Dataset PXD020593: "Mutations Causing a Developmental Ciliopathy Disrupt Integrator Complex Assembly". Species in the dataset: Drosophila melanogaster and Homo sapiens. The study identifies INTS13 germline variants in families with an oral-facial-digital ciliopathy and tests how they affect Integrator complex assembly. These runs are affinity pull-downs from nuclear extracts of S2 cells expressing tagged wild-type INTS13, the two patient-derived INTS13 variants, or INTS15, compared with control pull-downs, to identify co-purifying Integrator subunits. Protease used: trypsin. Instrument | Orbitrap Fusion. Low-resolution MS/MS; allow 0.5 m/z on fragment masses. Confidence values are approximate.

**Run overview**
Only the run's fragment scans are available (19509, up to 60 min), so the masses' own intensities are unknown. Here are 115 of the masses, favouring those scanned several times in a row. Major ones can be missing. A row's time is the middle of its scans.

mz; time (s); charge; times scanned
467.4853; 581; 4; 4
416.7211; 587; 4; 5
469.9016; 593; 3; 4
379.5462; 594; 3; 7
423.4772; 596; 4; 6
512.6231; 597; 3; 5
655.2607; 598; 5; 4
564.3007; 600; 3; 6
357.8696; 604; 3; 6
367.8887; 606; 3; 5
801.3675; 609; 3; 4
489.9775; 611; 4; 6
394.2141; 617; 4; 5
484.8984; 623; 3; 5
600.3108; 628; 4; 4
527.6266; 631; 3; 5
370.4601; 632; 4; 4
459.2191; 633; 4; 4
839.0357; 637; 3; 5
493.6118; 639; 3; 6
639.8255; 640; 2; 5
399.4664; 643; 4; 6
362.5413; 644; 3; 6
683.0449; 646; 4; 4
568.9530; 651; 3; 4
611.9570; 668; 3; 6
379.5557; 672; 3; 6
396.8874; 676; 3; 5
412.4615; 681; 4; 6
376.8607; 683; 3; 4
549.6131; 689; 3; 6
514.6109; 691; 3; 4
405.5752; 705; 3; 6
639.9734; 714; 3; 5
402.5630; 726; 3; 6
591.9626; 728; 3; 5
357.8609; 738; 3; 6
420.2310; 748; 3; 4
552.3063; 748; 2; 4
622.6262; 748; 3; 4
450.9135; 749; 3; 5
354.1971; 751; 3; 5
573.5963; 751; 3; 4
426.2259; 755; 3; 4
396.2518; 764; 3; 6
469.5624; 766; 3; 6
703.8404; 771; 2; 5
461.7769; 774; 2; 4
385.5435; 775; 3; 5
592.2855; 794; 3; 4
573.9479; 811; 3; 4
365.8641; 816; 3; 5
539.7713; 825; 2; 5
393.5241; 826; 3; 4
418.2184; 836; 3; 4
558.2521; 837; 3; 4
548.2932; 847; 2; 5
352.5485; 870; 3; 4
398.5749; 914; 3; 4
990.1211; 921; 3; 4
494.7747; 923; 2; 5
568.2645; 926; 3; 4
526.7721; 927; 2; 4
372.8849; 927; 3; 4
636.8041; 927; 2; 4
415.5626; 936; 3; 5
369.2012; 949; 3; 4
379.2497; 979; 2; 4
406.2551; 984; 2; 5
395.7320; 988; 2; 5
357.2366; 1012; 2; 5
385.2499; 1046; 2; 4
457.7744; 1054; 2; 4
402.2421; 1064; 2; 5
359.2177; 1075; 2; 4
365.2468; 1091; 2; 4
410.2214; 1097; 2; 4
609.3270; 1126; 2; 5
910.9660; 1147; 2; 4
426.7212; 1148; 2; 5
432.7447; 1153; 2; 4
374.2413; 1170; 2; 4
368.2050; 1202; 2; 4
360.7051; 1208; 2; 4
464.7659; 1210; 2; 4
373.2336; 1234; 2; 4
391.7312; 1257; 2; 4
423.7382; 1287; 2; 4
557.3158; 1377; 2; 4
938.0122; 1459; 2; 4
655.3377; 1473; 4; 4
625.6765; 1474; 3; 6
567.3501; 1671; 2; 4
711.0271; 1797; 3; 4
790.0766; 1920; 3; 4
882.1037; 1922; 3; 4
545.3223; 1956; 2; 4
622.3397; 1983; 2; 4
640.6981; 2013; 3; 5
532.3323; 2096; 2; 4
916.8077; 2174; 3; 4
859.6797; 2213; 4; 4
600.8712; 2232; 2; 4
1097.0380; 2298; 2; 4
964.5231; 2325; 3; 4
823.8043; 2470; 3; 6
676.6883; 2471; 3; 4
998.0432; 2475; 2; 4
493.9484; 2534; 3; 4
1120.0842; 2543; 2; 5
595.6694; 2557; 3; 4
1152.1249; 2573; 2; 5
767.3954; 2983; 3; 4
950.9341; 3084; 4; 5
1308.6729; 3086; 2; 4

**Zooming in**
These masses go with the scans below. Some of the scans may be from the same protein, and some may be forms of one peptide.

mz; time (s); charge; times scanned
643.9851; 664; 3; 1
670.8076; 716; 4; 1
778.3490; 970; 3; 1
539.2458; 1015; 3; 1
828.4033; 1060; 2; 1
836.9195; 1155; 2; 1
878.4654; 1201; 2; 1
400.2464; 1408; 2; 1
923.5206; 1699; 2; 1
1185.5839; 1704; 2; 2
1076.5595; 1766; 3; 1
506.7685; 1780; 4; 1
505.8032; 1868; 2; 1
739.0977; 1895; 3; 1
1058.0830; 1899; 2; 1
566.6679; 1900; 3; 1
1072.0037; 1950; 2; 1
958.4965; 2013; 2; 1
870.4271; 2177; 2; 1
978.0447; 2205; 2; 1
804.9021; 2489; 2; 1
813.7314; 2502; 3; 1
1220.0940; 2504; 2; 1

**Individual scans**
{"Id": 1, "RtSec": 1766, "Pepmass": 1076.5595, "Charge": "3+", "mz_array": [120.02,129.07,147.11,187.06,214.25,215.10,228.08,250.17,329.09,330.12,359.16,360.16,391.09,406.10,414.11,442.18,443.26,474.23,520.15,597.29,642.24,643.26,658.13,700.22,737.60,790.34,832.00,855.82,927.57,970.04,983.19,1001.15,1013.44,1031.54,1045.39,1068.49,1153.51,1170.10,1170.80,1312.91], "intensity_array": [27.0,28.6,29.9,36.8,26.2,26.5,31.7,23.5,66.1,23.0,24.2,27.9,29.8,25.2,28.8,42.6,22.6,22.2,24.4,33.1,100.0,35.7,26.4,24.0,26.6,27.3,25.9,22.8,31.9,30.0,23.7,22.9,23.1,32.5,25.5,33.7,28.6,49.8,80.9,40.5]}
Candidate: no peptide assigned

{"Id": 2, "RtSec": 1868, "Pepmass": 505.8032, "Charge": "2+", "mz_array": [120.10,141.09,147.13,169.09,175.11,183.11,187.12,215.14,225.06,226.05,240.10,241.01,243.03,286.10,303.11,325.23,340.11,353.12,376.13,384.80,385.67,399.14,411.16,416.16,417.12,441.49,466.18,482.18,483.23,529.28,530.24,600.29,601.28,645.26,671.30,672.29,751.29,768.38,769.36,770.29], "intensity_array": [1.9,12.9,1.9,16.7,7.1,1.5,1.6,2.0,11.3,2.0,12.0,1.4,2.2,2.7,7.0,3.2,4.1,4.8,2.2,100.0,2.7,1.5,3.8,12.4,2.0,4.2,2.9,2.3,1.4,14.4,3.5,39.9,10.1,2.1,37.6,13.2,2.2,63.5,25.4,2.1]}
Candidate: (ac)-SLPAALLQR
Confidence: high, 99%
From: LD40504p (PQBP1, Q9VBY6, Drosophila melanogaster)
Peak annotations:
- 175.11: y1
- 303.11: y2
- 416.16: y3
- 529.28: y4
- 600.29: y5
- 671.30: y6
- 768.38: y7
- 384.80: y7^2
- 243.03: b2
- 340.11: b3
- 411.16: b4
- 482.18: b5
- 286.10: y2-NH3
- 751.29: y7-NH3
- 225.06: b2-H2O
- 417.12: y3 M+1
- 530.24: y4 M+1
- 601.28: y5 M+1
- 672.29: y6 M+1
- 769.36: y7 M+1

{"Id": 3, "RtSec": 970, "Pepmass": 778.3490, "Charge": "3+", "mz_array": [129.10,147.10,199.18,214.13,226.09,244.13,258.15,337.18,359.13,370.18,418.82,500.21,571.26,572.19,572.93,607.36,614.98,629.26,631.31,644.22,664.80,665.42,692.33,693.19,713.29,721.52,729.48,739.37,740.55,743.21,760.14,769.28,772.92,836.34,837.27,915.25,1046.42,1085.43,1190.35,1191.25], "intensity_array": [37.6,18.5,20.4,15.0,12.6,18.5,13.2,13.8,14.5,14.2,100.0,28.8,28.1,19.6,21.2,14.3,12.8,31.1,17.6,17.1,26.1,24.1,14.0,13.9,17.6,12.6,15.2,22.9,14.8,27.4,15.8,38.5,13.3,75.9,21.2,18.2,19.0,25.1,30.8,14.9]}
Candidate: RNDNDDDDDDPPLPPAAPQQK
Confidence: fairly high, 90%
From: Protein male-specific lethal-1 (msl-1, P50535, Drosophila melanogaster)
Peak annotations:
- 147.10: y1
- 571.26: y5
- 739.37: y7
- 370.18: y7^2
- 836.34: y8
- 418.82: y8^2
- 1046.42: y10
- 1190.35: b10
- 644.22: b11^2
- 258.15: y2-NH3
- 713.29: b6-NH3
- 129.10: a1 or y1-H2O
- 500.21: y4 or b4
- 1085.43: b20-NH3^2 or b20-H2O^2
- 837.27: y8 M+1
- 1191.25: b10 M+1

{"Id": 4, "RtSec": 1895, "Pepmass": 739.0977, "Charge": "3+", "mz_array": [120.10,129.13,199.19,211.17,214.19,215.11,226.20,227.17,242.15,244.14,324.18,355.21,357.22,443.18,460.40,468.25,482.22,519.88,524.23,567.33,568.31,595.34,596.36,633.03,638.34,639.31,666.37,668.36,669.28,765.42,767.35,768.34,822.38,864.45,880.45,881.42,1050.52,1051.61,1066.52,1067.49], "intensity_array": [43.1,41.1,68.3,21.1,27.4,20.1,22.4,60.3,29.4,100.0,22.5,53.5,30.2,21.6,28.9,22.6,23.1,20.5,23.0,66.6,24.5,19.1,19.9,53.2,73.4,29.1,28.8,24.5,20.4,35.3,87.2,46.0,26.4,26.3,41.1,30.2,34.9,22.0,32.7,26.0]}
Candidate: LLQLKPEPMVDALEAPILPK
Confidence: high, 99%
From: Protein male-specific lethal-1 (msl-1, P50535, Drosophila melanogaster)
Peak annotations:
- 244.14: y2
- 357.22: y3
- 567.33: y5
- 638.34: y6
- 767.35: y7
- 880.45: y8
- 1066.52: y10
- 227.17: b2
- 355.21: b3
- 468.25: b4
- 596.36: b5
- 822.38: b7
- 460.40: b8^2
- 1050.52: b9
- 633.03: b11^2
- 668.36: b12^2
- 864.45: b16-H2O^2
- 199.19: a2
- 568.31: y5 M+1
- 639.31: y6 M+1
- 768.34: y7 M+1
- 1067.49: y10 M+1

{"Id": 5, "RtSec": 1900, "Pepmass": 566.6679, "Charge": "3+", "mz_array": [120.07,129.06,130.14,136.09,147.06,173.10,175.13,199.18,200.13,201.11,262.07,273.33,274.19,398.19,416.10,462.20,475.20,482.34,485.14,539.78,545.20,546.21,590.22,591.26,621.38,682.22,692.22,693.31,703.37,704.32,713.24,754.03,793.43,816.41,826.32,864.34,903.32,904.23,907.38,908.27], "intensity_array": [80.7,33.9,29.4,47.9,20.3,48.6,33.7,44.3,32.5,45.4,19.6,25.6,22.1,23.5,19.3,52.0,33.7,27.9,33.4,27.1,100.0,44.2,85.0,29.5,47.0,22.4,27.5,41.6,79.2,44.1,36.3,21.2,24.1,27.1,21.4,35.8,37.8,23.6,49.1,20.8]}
Candidate: NKQPTLLSIIQSLSR
Confidence: high, 99%
From: Mediator of RNA polymerase II transcription subunit 13 (skd, Q7KTX8, Drosophila melanogaster)
Peak annotations:
- 175.13: y1
- 262.07: y2
- 462.20: y4
- 590.22: y5
- 703.37: y6
- 816.41: y7
- 903.32: y8
- 682.22: b6
- 398.19: b7^2
- 591.26: y5 M+1
- 704.32: y6 M+1
- 904.23: y8 M+1

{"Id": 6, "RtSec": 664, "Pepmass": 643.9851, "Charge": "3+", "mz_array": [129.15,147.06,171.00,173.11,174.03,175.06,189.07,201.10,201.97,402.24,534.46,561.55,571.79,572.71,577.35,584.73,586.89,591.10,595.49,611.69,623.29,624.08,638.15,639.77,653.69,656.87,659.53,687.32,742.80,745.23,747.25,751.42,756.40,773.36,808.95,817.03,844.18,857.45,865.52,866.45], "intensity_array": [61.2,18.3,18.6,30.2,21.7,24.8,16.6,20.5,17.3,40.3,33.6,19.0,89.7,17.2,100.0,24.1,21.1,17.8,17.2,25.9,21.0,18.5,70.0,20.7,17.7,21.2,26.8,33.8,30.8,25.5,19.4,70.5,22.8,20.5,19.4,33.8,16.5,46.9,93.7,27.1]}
Candidate: ESPALDHHAGAVTNQPASK
Confidence: high, 99%
From: Protein male-specific lethal-1 (msl-1, P50535, Drosophila melanogaster)
Peak annotations:
- 147.06: y1
- 402.24: y4
- 745.23: y7
- 591.10: y12^2
- 659.53: y13^2
- 773.36: y15^2
- 808.95: y16^2
- 857.45: y17^2
- 129.15: y1-H2O
- 189.07: a2
- 638.15: p-H2O^3

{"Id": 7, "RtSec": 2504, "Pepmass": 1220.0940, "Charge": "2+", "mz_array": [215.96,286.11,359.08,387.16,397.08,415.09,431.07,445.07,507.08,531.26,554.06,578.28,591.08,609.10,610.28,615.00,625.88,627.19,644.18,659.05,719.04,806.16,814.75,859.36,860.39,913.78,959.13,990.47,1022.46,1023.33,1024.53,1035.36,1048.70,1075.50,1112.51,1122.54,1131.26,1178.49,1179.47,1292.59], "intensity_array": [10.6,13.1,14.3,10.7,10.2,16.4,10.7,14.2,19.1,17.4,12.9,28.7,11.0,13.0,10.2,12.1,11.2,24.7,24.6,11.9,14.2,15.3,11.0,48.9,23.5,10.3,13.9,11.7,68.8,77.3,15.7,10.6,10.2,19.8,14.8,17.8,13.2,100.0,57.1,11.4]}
Candidate: NDEDGLEFDLIGVYPAIANAFR
Confidence: fairly high, 90%
From: DNA-directed RNA polymerases I and III subunit RPAC1 (Polr1C, Q9VMX3, Drosophila melanogaster)
Peak annotations:
- 507.08: y4
- 578.28: y5
- 859.36: y8
- 1022.46: y9
- 1178.49: y11
- 359.08: b3
- 644.18: b6
- 1035.36: b9
- 627.19: b6-NH3
- 1131.26: b10-NH3
- 860.39: y8 M+1
- 1179.47: y11 M+1

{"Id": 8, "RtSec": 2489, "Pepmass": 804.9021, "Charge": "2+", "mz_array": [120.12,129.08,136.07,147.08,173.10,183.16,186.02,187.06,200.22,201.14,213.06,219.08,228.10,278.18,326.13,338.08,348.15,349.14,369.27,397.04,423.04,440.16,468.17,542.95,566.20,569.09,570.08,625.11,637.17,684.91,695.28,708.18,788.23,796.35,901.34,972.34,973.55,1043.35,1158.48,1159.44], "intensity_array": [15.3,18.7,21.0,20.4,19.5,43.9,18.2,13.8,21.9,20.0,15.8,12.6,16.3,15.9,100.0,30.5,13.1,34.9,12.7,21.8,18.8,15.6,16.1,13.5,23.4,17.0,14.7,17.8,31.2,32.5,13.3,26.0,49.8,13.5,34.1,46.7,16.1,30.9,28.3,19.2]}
Candidate: (pyro)-QEPLDAAIYYLAMK
Confidence: high, 99%
From: Uncharacterized protein DmX (Rbcn-3A, Q24593, Drosophila melanogaster)
Peak annotations:
- 147.08: y1
- 278.18: y2
- 349.14: y3
- 625.11: y5
- 788.23: y6
- 901.34: y7
- 972.34: y8
- 1043.35: y9
- 1158.48: y10
- 684.91: y12^2
- 338.08: b3
- 566.20: b5
- 637.17: b6
- 708.18: b7
- 129.08: y1-H2O
- 213.06: a2
- 423.04: a4
- 136.07: imm Y
- 1159.44: y10 M+1

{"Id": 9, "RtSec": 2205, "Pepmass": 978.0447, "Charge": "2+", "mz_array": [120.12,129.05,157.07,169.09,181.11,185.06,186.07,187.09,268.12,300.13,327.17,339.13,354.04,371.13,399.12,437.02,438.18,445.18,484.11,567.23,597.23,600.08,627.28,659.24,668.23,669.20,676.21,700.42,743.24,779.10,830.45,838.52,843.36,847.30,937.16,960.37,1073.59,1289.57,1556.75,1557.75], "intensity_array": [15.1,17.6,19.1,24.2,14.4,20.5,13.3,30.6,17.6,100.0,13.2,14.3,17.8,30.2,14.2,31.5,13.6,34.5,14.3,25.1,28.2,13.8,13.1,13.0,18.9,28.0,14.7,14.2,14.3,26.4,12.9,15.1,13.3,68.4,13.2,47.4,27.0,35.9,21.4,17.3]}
Candidate: ALDVPAVSEIISTTIGVNR
Confidence: high, 99%
From: Zinc finger CCCH domain-containing protein 14 (Q500Y6, Drosophila melanogaster)
Peak annotations:
- 445.18: y4
- 659.24: y6
- 847.30: y8
- 960.37: y9
- 1073.59: y10
- 1289.57: y12
- 1556.75: y15
- 779.10: y15^2
- 185.06: b2
- 300.13: b3
- 399.12: b4
- 567.23: b6
- 743.24: y7-NH3
- 830.45: y8-NH3
- 157.07: a2 or y1-H2O
- 371.13: a4 or y3-NH3
- 1557.75: y15 M+1

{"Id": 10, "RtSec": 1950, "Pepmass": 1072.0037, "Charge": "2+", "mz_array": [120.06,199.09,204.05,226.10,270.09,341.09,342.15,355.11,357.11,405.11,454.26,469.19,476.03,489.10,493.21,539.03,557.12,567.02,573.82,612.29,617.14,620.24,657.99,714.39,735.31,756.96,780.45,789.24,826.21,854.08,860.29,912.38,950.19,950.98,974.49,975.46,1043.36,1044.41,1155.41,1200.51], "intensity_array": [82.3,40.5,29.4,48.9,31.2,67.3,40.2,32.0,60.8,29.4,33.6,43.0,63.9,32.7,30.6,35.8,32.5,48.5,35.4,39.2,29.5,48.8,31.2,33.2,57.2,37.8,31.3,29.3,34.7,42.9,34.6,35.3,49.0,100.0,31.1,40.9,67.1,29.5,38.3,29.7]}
Candidate: QDPQDYGLADDVFSVQAFK
Confidence: fairly high, 90%
From: DNA-directed RNA polymerases I and III subunit RPAC1 (Polr1C, Q9VMX3, Drosophila melanogaster)
Peak annotations:
- 493.21: y4
- 826.21: y7
- 1155.41: y10
- 780.45: y14^2
- 341.09: b3
- 469.19: b4
- 226.10: b2-H2O
- 1200.51: b11-H2O
- 120.06: imm F

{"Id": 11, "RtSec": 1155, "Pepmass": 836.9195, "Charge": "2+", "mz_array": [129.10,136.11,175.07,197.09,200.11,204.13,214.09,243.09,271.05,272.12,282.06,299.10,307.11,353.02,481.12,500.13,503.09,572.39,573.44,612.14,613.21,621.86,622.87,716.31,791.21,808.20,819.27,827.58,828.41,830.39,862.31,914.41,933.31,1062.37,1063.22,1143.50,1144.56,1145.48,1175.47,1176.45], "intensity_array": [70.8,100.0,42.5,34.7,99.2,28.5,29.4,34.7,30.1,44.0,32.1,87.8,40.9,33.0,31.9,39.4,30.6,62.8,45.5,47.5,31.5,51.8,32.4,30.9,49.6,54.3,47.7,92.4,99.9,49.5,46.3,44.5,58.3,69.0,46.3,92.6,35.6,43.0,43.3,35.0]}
Candidate: QAVAQLEAANQELC(cam)K
Confidence: high, 99%
From: Protein male-specific lethal-1 (msl-1, P50535, Drosophila melanogaster)
Peak annotations:
- 307.11: y2
- 791.21: y6
- 862.31: y7
- 933.31: y8
- 1062.37: y9
- 1175.47: y10
- 200.11: b2
- 299.10: b3
- 129.10: y1-H2O
- 282.06: b3-NH3
- 481.12: b5-NH3
- 271.05: a3
- 827.58: p-H2O^2
- 1063.22: y9 M+1
- 1176.45: y10 M+1

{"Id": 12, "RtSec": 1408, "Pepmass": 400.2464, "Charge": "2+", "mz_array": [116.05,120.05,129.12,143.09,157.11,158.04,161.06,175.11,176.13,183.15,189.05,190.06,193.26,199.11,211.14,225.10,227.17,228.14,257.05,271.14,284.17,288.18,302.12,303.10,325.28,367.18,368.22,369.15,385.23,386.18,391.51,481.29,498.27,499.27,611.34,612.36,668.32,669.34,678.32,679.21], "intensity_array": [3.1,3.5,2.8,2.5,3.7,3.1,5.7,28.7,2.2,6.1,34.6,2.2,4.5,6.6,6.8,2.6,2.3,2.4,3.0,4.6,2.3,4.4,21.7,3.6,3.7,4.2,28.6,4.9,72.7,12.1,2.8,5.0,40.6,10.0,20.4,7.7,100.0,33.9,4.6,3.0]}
Candidate: MGLLPLR
Confidence: high, 99%
From: DNA-directed RNA polymerases I and III subunit RPAC1 (Polr1C, Q9VMX3, Drosophila melanogaster)
Peak annotations:
- 175.11: y1
- 288.18: y2
- 385.23: y3
- 498.27: y4
- 611.34: y5
- 668.32: y6
- 189.05: b2
- 302.12: b3
- 157.11: y1-H2O
- 271.14: y2-NH3
- 367.18: y3-H2O
- 368.22: y3-NH3
- 481.29: y4-NH3
- 284.17: b3-H2O
- 161.06: a2
- 369.15: y3-NH3 M+1
- 386.18: y3 M+1
- 499.27: y4 M+1
- 612.36: y5 M+1
- 669.34: y6 M+1

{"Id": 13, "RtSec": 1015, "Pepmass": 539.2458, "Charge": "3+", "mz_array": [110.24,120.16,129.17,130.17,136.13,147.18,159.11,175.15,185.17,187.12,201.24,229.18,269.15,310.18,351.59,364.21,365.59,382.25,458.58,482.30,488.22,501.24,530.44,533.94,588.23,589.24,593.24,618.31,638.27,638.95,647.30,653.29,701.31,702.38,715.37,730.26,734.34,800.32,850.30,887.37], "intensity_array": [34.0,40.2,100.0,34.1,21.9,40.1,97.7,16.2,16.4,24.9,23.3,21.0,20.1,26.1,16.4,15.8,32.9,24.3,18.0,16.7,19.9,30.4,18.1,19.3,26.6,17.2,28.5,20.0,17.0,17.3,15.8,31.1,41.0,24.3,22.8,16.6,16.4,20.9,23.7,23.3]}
Candidate: DAGKDQSNFDDIYK
Confidence: high, 99%
From: DNA-directed RNA polymerases I and III subunit RPAC1 (Polr1C, Q9VMX3, Drosophila melanogaster)
Peak annotations:
- 147.18: y1
- 310.18: y2
- 653.29: y5
- 800.32: y6
- 458.58: y11^3
- 715.37: y12^2
- 187.12: b2
- 351.59: b7^2
- 482.30: b9^2
- 129.17: y1-H2O
- 588.23: b11-H2O^2
- 159.11: a2
- 501.24: y8^2 or y13^3
- 120.16: imm F
- 136.13: imm Y

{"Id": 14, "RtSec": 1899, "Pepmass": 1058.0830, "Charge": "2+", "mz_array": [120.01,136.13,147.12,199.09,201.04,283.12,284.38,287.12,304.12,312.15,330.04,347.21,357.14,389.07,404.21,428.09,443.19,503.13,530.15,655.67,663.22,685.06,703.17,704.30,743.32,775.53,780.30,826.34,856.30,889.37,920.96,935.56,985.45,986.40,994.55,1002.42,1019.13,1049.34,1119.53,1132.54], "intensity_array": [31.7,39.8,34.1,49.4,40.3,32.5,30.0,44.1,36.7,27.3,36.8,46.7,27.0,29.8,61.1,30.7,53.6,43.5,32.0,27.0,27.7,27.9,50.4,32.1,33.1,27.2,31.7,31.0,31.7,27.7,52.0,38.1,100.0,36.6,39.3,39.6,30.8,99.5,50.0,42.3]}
Candidate: FRPEINLDKLWSLVGAEK
Confidence: high, 99%
From: Large ribosomal subunit protein uL15 (RpL27A, P41092, Drosophila melanogaster)
Peak annotations:
- 147.12: y1
- 347.21: y3
- 404.21: y4
- 503.13: y5
- 703.17: y7
- 889.37: y8
- 1002.42: y9
- 304.12: b2
- 530.15: b4
- 985.45: b8
- 287.12: b2-NH3
- 1049.34: p-H2O^2
- 986.40: b8 M+1

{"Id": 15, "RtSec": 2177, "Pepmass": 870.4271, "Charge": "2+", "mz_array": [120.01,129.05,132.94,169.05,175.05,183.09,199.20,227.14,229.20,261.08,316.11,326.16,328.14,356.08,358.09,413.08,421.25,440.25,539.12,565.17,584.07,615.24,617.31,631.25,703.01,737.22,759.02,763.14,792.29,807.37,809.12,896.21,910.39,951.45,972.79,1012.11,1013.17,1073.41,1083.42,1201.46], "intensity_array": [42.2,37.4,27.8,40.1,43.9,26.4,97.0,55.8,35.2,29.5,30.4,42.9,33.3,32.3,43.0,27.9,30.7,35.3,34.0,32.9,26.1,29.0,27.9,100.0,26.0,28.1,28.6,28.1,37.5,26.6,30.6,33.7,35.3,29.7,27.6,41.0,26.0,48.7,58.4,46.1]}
Candidate: ILEDWASFFPLC(cam)NK
Confidence: high, 99%
From: Mediator of RNA polymerase II transcription subunit 13 (skd, Q7KTX8, Drosophila melanogaster)
Peak annotations:
- 261.08: y2
- 421.25: y3
- 631.25: y5
- 1083.42: y9
- 227.14: b2
- 356.08: b3
- 129.05: y1-H2O
- 199.20: a2
- 328.14: a3
- 120.01: imm F

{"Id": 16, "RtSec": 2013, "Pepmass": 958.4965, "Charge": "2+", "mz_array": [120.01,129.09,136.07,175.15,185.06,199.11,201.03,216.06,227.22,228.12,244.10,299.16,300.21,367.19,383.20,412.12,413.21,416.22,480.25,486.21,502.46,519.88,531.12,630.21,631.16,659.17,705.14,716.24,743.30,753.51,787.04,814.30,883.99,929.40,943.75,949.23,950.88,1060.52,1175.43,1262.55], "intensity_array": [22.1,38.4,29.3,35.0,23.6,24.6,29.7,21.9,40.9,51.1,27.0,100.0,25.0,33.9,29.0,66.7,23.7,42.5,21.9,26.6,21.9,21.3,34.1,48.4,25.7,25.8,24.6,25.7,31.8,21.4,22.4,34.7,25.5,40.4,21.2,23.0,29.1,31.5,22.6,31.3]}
Candidate: LNALLESDMDAIVDLQR
Confidence: high, 99%
From: Uncharacterized protein DmX (Rbcn-3A, Q24593, Drosophila melanogaster)
Peak annotations:
- 175.15: y1
- 416.22: y3
- 531.12: y4
- 630.21: y5
- 743.30: y6
- 814.30: y7
- 929.40: y8
- 1060.52: y9
- 1175.43: y10
- 1262.55: y11
- 228.12: b2
- 299.16: b3
- 412.12: b4
- 949.23: p-H2O^2
- 413.21: b4 M+1
- 631.16: y5 M+1

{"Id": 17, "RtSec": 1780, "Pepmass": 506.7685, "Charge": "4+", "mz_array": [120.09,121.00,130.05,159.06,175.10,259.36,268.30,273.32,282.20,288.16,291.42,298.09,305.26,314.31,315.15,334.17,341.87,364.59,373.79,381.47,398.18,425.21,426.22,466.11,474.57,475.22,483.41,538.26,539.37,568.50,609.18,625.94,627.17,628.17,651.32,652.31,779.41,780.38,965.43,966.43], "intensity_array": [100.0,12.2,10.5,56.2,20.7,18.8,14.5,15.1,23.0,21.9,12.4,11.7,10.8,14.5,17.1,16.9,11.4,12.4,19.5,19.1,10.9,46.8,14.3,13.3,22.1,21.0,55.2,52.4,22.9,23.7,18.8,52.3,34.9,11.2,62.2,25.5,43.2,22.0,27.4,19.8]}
Candidate: no confident match

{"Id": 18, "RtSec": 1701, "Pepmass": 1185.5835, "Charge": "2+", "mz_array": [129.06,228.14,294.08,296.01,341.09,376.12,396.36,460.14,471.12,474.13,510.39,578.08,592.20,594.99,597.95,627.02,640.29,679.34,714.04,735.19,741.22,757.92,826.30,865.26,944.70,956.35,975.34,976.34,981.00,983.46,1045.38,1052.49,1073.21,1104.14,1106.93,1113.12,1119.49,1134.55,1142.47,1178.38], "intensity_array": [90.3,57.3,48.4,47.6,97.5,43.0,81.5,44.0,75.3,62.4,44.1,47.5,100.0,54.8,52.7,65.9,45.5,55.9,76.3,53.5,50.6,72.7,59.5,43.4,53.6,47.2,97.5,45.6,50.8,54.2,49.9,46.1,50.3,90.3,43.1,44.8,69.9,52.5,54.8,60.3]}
Candidate: VKQDPQDYGLADDVFSVQAFK
Confidence: fairly high, 90%
From: DNA-directed RNA polymerases I and III subunit RPAC1 (Polr1C, Q9VMX3, Drosophila melanogaster)
Peak annotations:
- 294.08: y2
- 592.20: y5
- 679.34: y6
- 826.30: y7
- 228.14: b2
- 471.12: b4
- 129.06: y1-H2O
- 956.35: b8-H2O

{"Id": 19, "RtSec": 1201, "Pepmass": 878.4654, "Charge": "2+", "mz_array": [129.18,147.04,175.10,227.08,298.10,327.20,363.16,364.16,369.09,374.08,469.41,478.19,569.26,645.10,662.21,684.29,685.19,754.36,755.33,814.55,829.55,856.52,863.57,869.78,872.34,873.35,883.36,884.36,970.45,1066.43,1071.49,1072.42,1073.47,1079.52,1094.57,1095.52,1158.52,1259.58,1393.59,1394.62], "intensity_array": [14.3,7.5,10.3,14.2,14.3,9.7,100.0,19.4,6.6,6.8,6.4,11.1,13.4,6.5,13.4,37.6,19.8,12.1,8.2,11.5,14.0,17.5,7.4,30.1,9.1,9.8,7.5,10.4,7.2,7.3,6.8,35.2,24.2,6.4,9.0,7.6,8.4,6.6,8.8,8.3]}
Candidate: GAPEAATSTSEPAVLGVAK
Confidence: fairly high, 90%
Alternative assignments: IGRIEDVTPIPSDSTR [very low, 5%]
From: Protein partner of snf, isoform B (pps, A0A0B4K6G3, Drosophila melanogaster)
Peak annotations for the first candidate:
- 147.04: y1
- 374.08: y4
- 754.36: y8
- 883.36: y9
- 970.45: y10
- 1071.49: y11
- 1158.52: y12
- 1259.58: y13
- 814.55: y17^2
- 685.19: b8
- 873.35: b10
- 569.26: y6-NH3
- 327.20: a4
- 869.78: p-H2O^2

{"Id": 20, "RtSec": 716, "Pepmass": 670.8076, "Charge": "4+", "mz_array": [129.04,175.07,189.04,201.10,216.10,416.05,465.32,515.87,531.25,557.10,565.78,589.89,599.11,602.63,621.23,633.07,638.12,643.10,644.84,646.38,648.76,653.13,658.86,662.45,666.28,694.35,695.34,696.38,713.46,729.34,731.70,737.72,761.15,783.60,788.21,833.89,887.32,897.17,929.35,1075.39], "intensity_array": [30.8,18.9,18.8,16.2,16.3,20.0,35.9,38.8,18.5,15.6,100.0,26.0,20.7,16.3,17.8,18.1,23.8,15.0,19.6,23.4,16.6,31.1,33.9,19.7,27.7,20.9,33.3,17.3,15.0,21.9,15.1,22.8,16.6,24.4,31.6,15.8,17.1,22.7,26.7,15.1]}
Candidate: TVHHDTHQSTC(cam)TC(cam)VQVEQDQLR picked at isotope +1
Confidence: fairly high, 90%
From: rRNA biogenesis protein RRP5 (Rrp5, Q9VC94, Drosophila melanogaster)
Peak annotations:
- 175.07: y1
- 416.05: y3
- 531.25: y4
- 658.86: y5
- 788.21: y6
- 887.32: y7
- 201.10: b2
- 653.13: b11^2
- 783.60: b13^2
- 897.17: b15^2
- 1075.39: b18^2
- 694.35: b12-H2O^2
- 666.28: p-H2O^4

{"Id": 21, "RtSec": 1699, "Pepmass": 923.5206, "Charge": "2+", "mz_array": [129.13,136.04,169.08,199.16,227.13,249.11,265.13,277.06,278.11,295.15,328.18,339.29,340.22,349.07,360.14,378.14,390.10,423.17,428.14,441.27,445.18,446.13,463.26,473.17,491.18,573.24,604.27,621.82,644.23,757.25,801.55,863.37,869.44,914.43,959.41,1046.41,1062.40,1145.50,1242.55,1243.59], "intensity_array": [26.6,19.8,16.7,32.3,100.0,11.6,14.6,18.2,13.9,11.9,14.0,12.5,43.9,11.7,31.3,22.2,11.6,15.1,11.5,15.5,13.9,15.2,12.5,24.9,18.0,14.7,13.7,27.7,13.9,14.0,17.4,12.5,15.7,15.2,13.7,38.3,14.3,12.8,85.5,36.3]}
Candidate: ILLYTPVSSDIAQANIK
Confidence: high, 98%
From: Uncharacterized protein DmX (Rbcn-3A, Q24593, Drosophila melanogaster)
Peak annotations:
- 445.18: y4
- 573.24: y5
- 644.23: y6
- 757.25: y7
- 959.41: y9
- 1046.41: y10
- 1145.50: y11
- 1242.55: y12
- 621.82: y12^2
- 227.13: b2
- 340.22: b3
- 604.27: b5
- 428.14: y4-NH3
- 801.55: y15-H2O^2
- 869.44: b8-H2O
- 199.16: a2
- 914.43: p-H2O^2
- 136.04: imm Y
- 1243.59: y12 M+1

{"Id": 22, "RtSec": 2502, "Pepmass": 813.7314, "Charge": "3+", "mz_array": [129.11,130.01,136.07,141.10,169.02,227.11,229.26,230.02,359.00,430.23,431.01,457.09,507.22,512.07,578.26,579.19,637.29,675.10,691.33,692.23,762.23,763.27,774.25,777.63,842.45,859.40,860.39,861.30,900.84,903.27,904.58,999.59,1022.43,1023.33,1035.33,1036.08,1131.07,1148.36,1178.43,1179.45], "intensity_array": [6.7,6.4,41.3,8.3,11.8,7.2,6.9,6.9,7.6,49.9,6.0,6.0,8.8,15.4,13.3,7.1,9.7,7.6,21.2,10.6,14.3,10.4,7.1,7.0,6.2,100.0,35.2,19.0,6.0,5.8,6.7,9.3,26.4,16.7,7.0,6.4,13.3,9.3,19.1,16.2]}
The same neutral mass as scan 7, in a different charge state and at about the same time. The peaks in common include that scan's b3, b9, y4, y5, y8, y9 and y11.
Candidate: NDEDGLEFDLIGVYPAIANAFR
Confidence: high, 99%
From: DNA-directed RNA polymerases I and III subunit RPAC1 (Polr1C, Q9VMX3, Drosophila melanogaster)
Peak annotations:
- 507.22: y4
- 578.26: y5
- 691.33: y6
- 762.23: y7
- 859.40: y8
- 430.23: y8^2
- 1022.43: y9
- 1178.43: y11
- 230.02: b2
- 359.00: b3
- 1035.33: b9
- 1148.36: b10
- 842.45: y8-NH3
- 457.09: b4-NH3
- 903.27: b8-NH3
- 136.07: imm Y
- 692.23: y6 M+1
- 860.39: y8 M+1
- 1023.33: y9 M+1
- 1179.45: y11 M+1

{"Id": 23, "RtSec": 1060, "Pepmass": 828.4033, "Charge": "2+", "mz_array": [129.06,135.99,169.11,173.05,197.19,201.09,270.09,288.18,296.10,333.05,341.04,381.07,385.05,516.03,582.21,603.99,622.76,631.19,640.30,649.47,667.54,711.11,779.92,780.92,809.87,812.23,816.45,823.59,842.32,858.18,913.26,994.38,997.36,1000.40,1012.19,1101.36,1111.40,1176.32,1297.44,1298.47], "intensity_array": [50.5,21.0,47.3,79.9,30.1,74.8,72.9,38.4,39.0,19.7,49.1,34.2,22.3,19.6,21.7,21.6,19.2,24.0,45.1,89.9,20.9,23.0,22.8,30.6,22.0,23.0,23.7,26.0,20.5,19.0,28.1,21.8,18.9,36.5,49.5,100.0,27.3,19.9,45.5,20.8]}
Candidate: SISAPVTSTTATTMC(cam)K
Confidence: high, 99%
From: Zinc finger CCCH domain-containing protein 14 (Q500Y6, Drosophila melanogaster)
Peak annotations:
- 640.30: y5
- 711.11: y6
- 812.23: y7
- 913.26: y8
- 1000.40: y9
- 1101.36: y10
- 1297.44: y12
- 649.47: y12^2
- 201.09: b2
- 288.18: b3
- 129.06: y1-H2O
- 270.09: b3-H2O
- 341.04: b4-H2O
- 173.05: a2
- 1298.47: y12 M+1

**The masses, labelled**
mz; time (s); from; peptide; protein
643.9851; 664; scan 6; ESPALDHHAGAVTNQPASK; msl-1
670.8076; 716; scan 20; TVHHDTHQSTC(cam)TC(cam)VQVEQDQLR picked at isotope +1; Rrp5
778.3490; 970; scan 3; RNDNDDDDDDPPLPPAAPQQK; msl-1
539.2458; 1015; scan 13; DAGKDQSNFDDIYK; Polr1C
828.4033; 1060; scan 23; SISAPVTSTTATTMC(cam)K; Zinc finger CCCH domain-containing protein 14 (Q500Y6)
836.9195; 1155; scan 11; QAVAQLEAANQELC(cam)K; msl-1
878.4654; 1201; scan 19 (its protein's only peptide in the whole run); GAPEAATSTSEPAVLGVAK; pps (rests on one peptide)
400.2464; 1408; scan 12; MGLLPLR; Polr1C
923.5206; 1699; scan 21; ILLYTPVSSDIAQANIK; Rbcn-3A
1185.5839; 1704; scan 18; VKQDPQDYGLADDVFSVQAFK; Polr1C
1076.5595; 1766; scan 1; unassigned; -
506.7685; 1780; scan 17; unassigned; -
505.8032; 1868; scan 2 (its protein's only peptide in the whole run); (ac)-SLPAALLQR; PQBP1 (rests on one peptide)
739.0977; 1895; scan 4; LLQLKPEPMVDALEAPILPK; msl-1
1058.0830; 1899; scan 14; FRPEINLDKLWSLVGAEK; RpL27A
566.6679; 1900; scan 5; NKQPTLLSIIQSLSR; skd
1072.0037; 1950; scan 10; QDPQDYGLADDVFSVQAFK; Polr1C
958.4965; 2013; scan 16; LNALLESDMDAIVDLQR; Rbcn-3A
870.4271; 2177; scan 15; ILEDWASFFPLC(cam)NK; skd
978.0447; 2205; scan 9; ALDVPAVSEIISTTIGVNR; Zinc finger CCCH domain-containing protein 14 (Q500Y6)
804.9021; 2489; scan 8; (pyro)-QEPLDAAIYYLAMK; Rbcn-3A
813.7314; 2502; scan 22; NDEDGLEFDLIGVYPAIANAFR; Polr1C
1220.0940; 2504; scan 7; NDEDGLEFDLIGVYPAIANAFR; Polr1C

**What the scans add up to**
- Scans 3, 4, 6 and 11: 4 peptides of Protein male-specific lethal-1 (msl-1, P50535, Drosophila melanogaster). These scans cover residues 154-168, 177-197, 237-255 and 460-479 of its 1039 residues.
- Scans 5 and 15: 2 peptides of Mediator of RNA polymerase II transcription subunit 13 (skd, Q7KTX8, Drosophila melanogaster). These scans cover residues 311-324 and 1601-1615 of its 2618 residues.
- Scans 7, 10, 12, 13, 18 and 22: 5 peptides of DNA-directed RNA polymerases I and III subunit RPAC1 (Polr1C, Q9VMX3, Drosophila melanogaster). These scans cover residues 18-38, 48-69, 102-108 and 144-157 of its 333 residues.
- Scans 8, 16 and 21: 3 peptides of Uncharacterized protein DmX (Rbcn-3A, Q24593, Drosophila melanogaster). These scans cover residues 1050-1066, 1435-1451 and 1980-1993 of its 3429 residues.
- Scans 9 and 23: 2 peptides of Zinc finger CCCH domain-containing protein 14 (Q500Y6, Drosophila melanogaster). These scans cover residues 184-202 and 941-956 of its 1004 residues.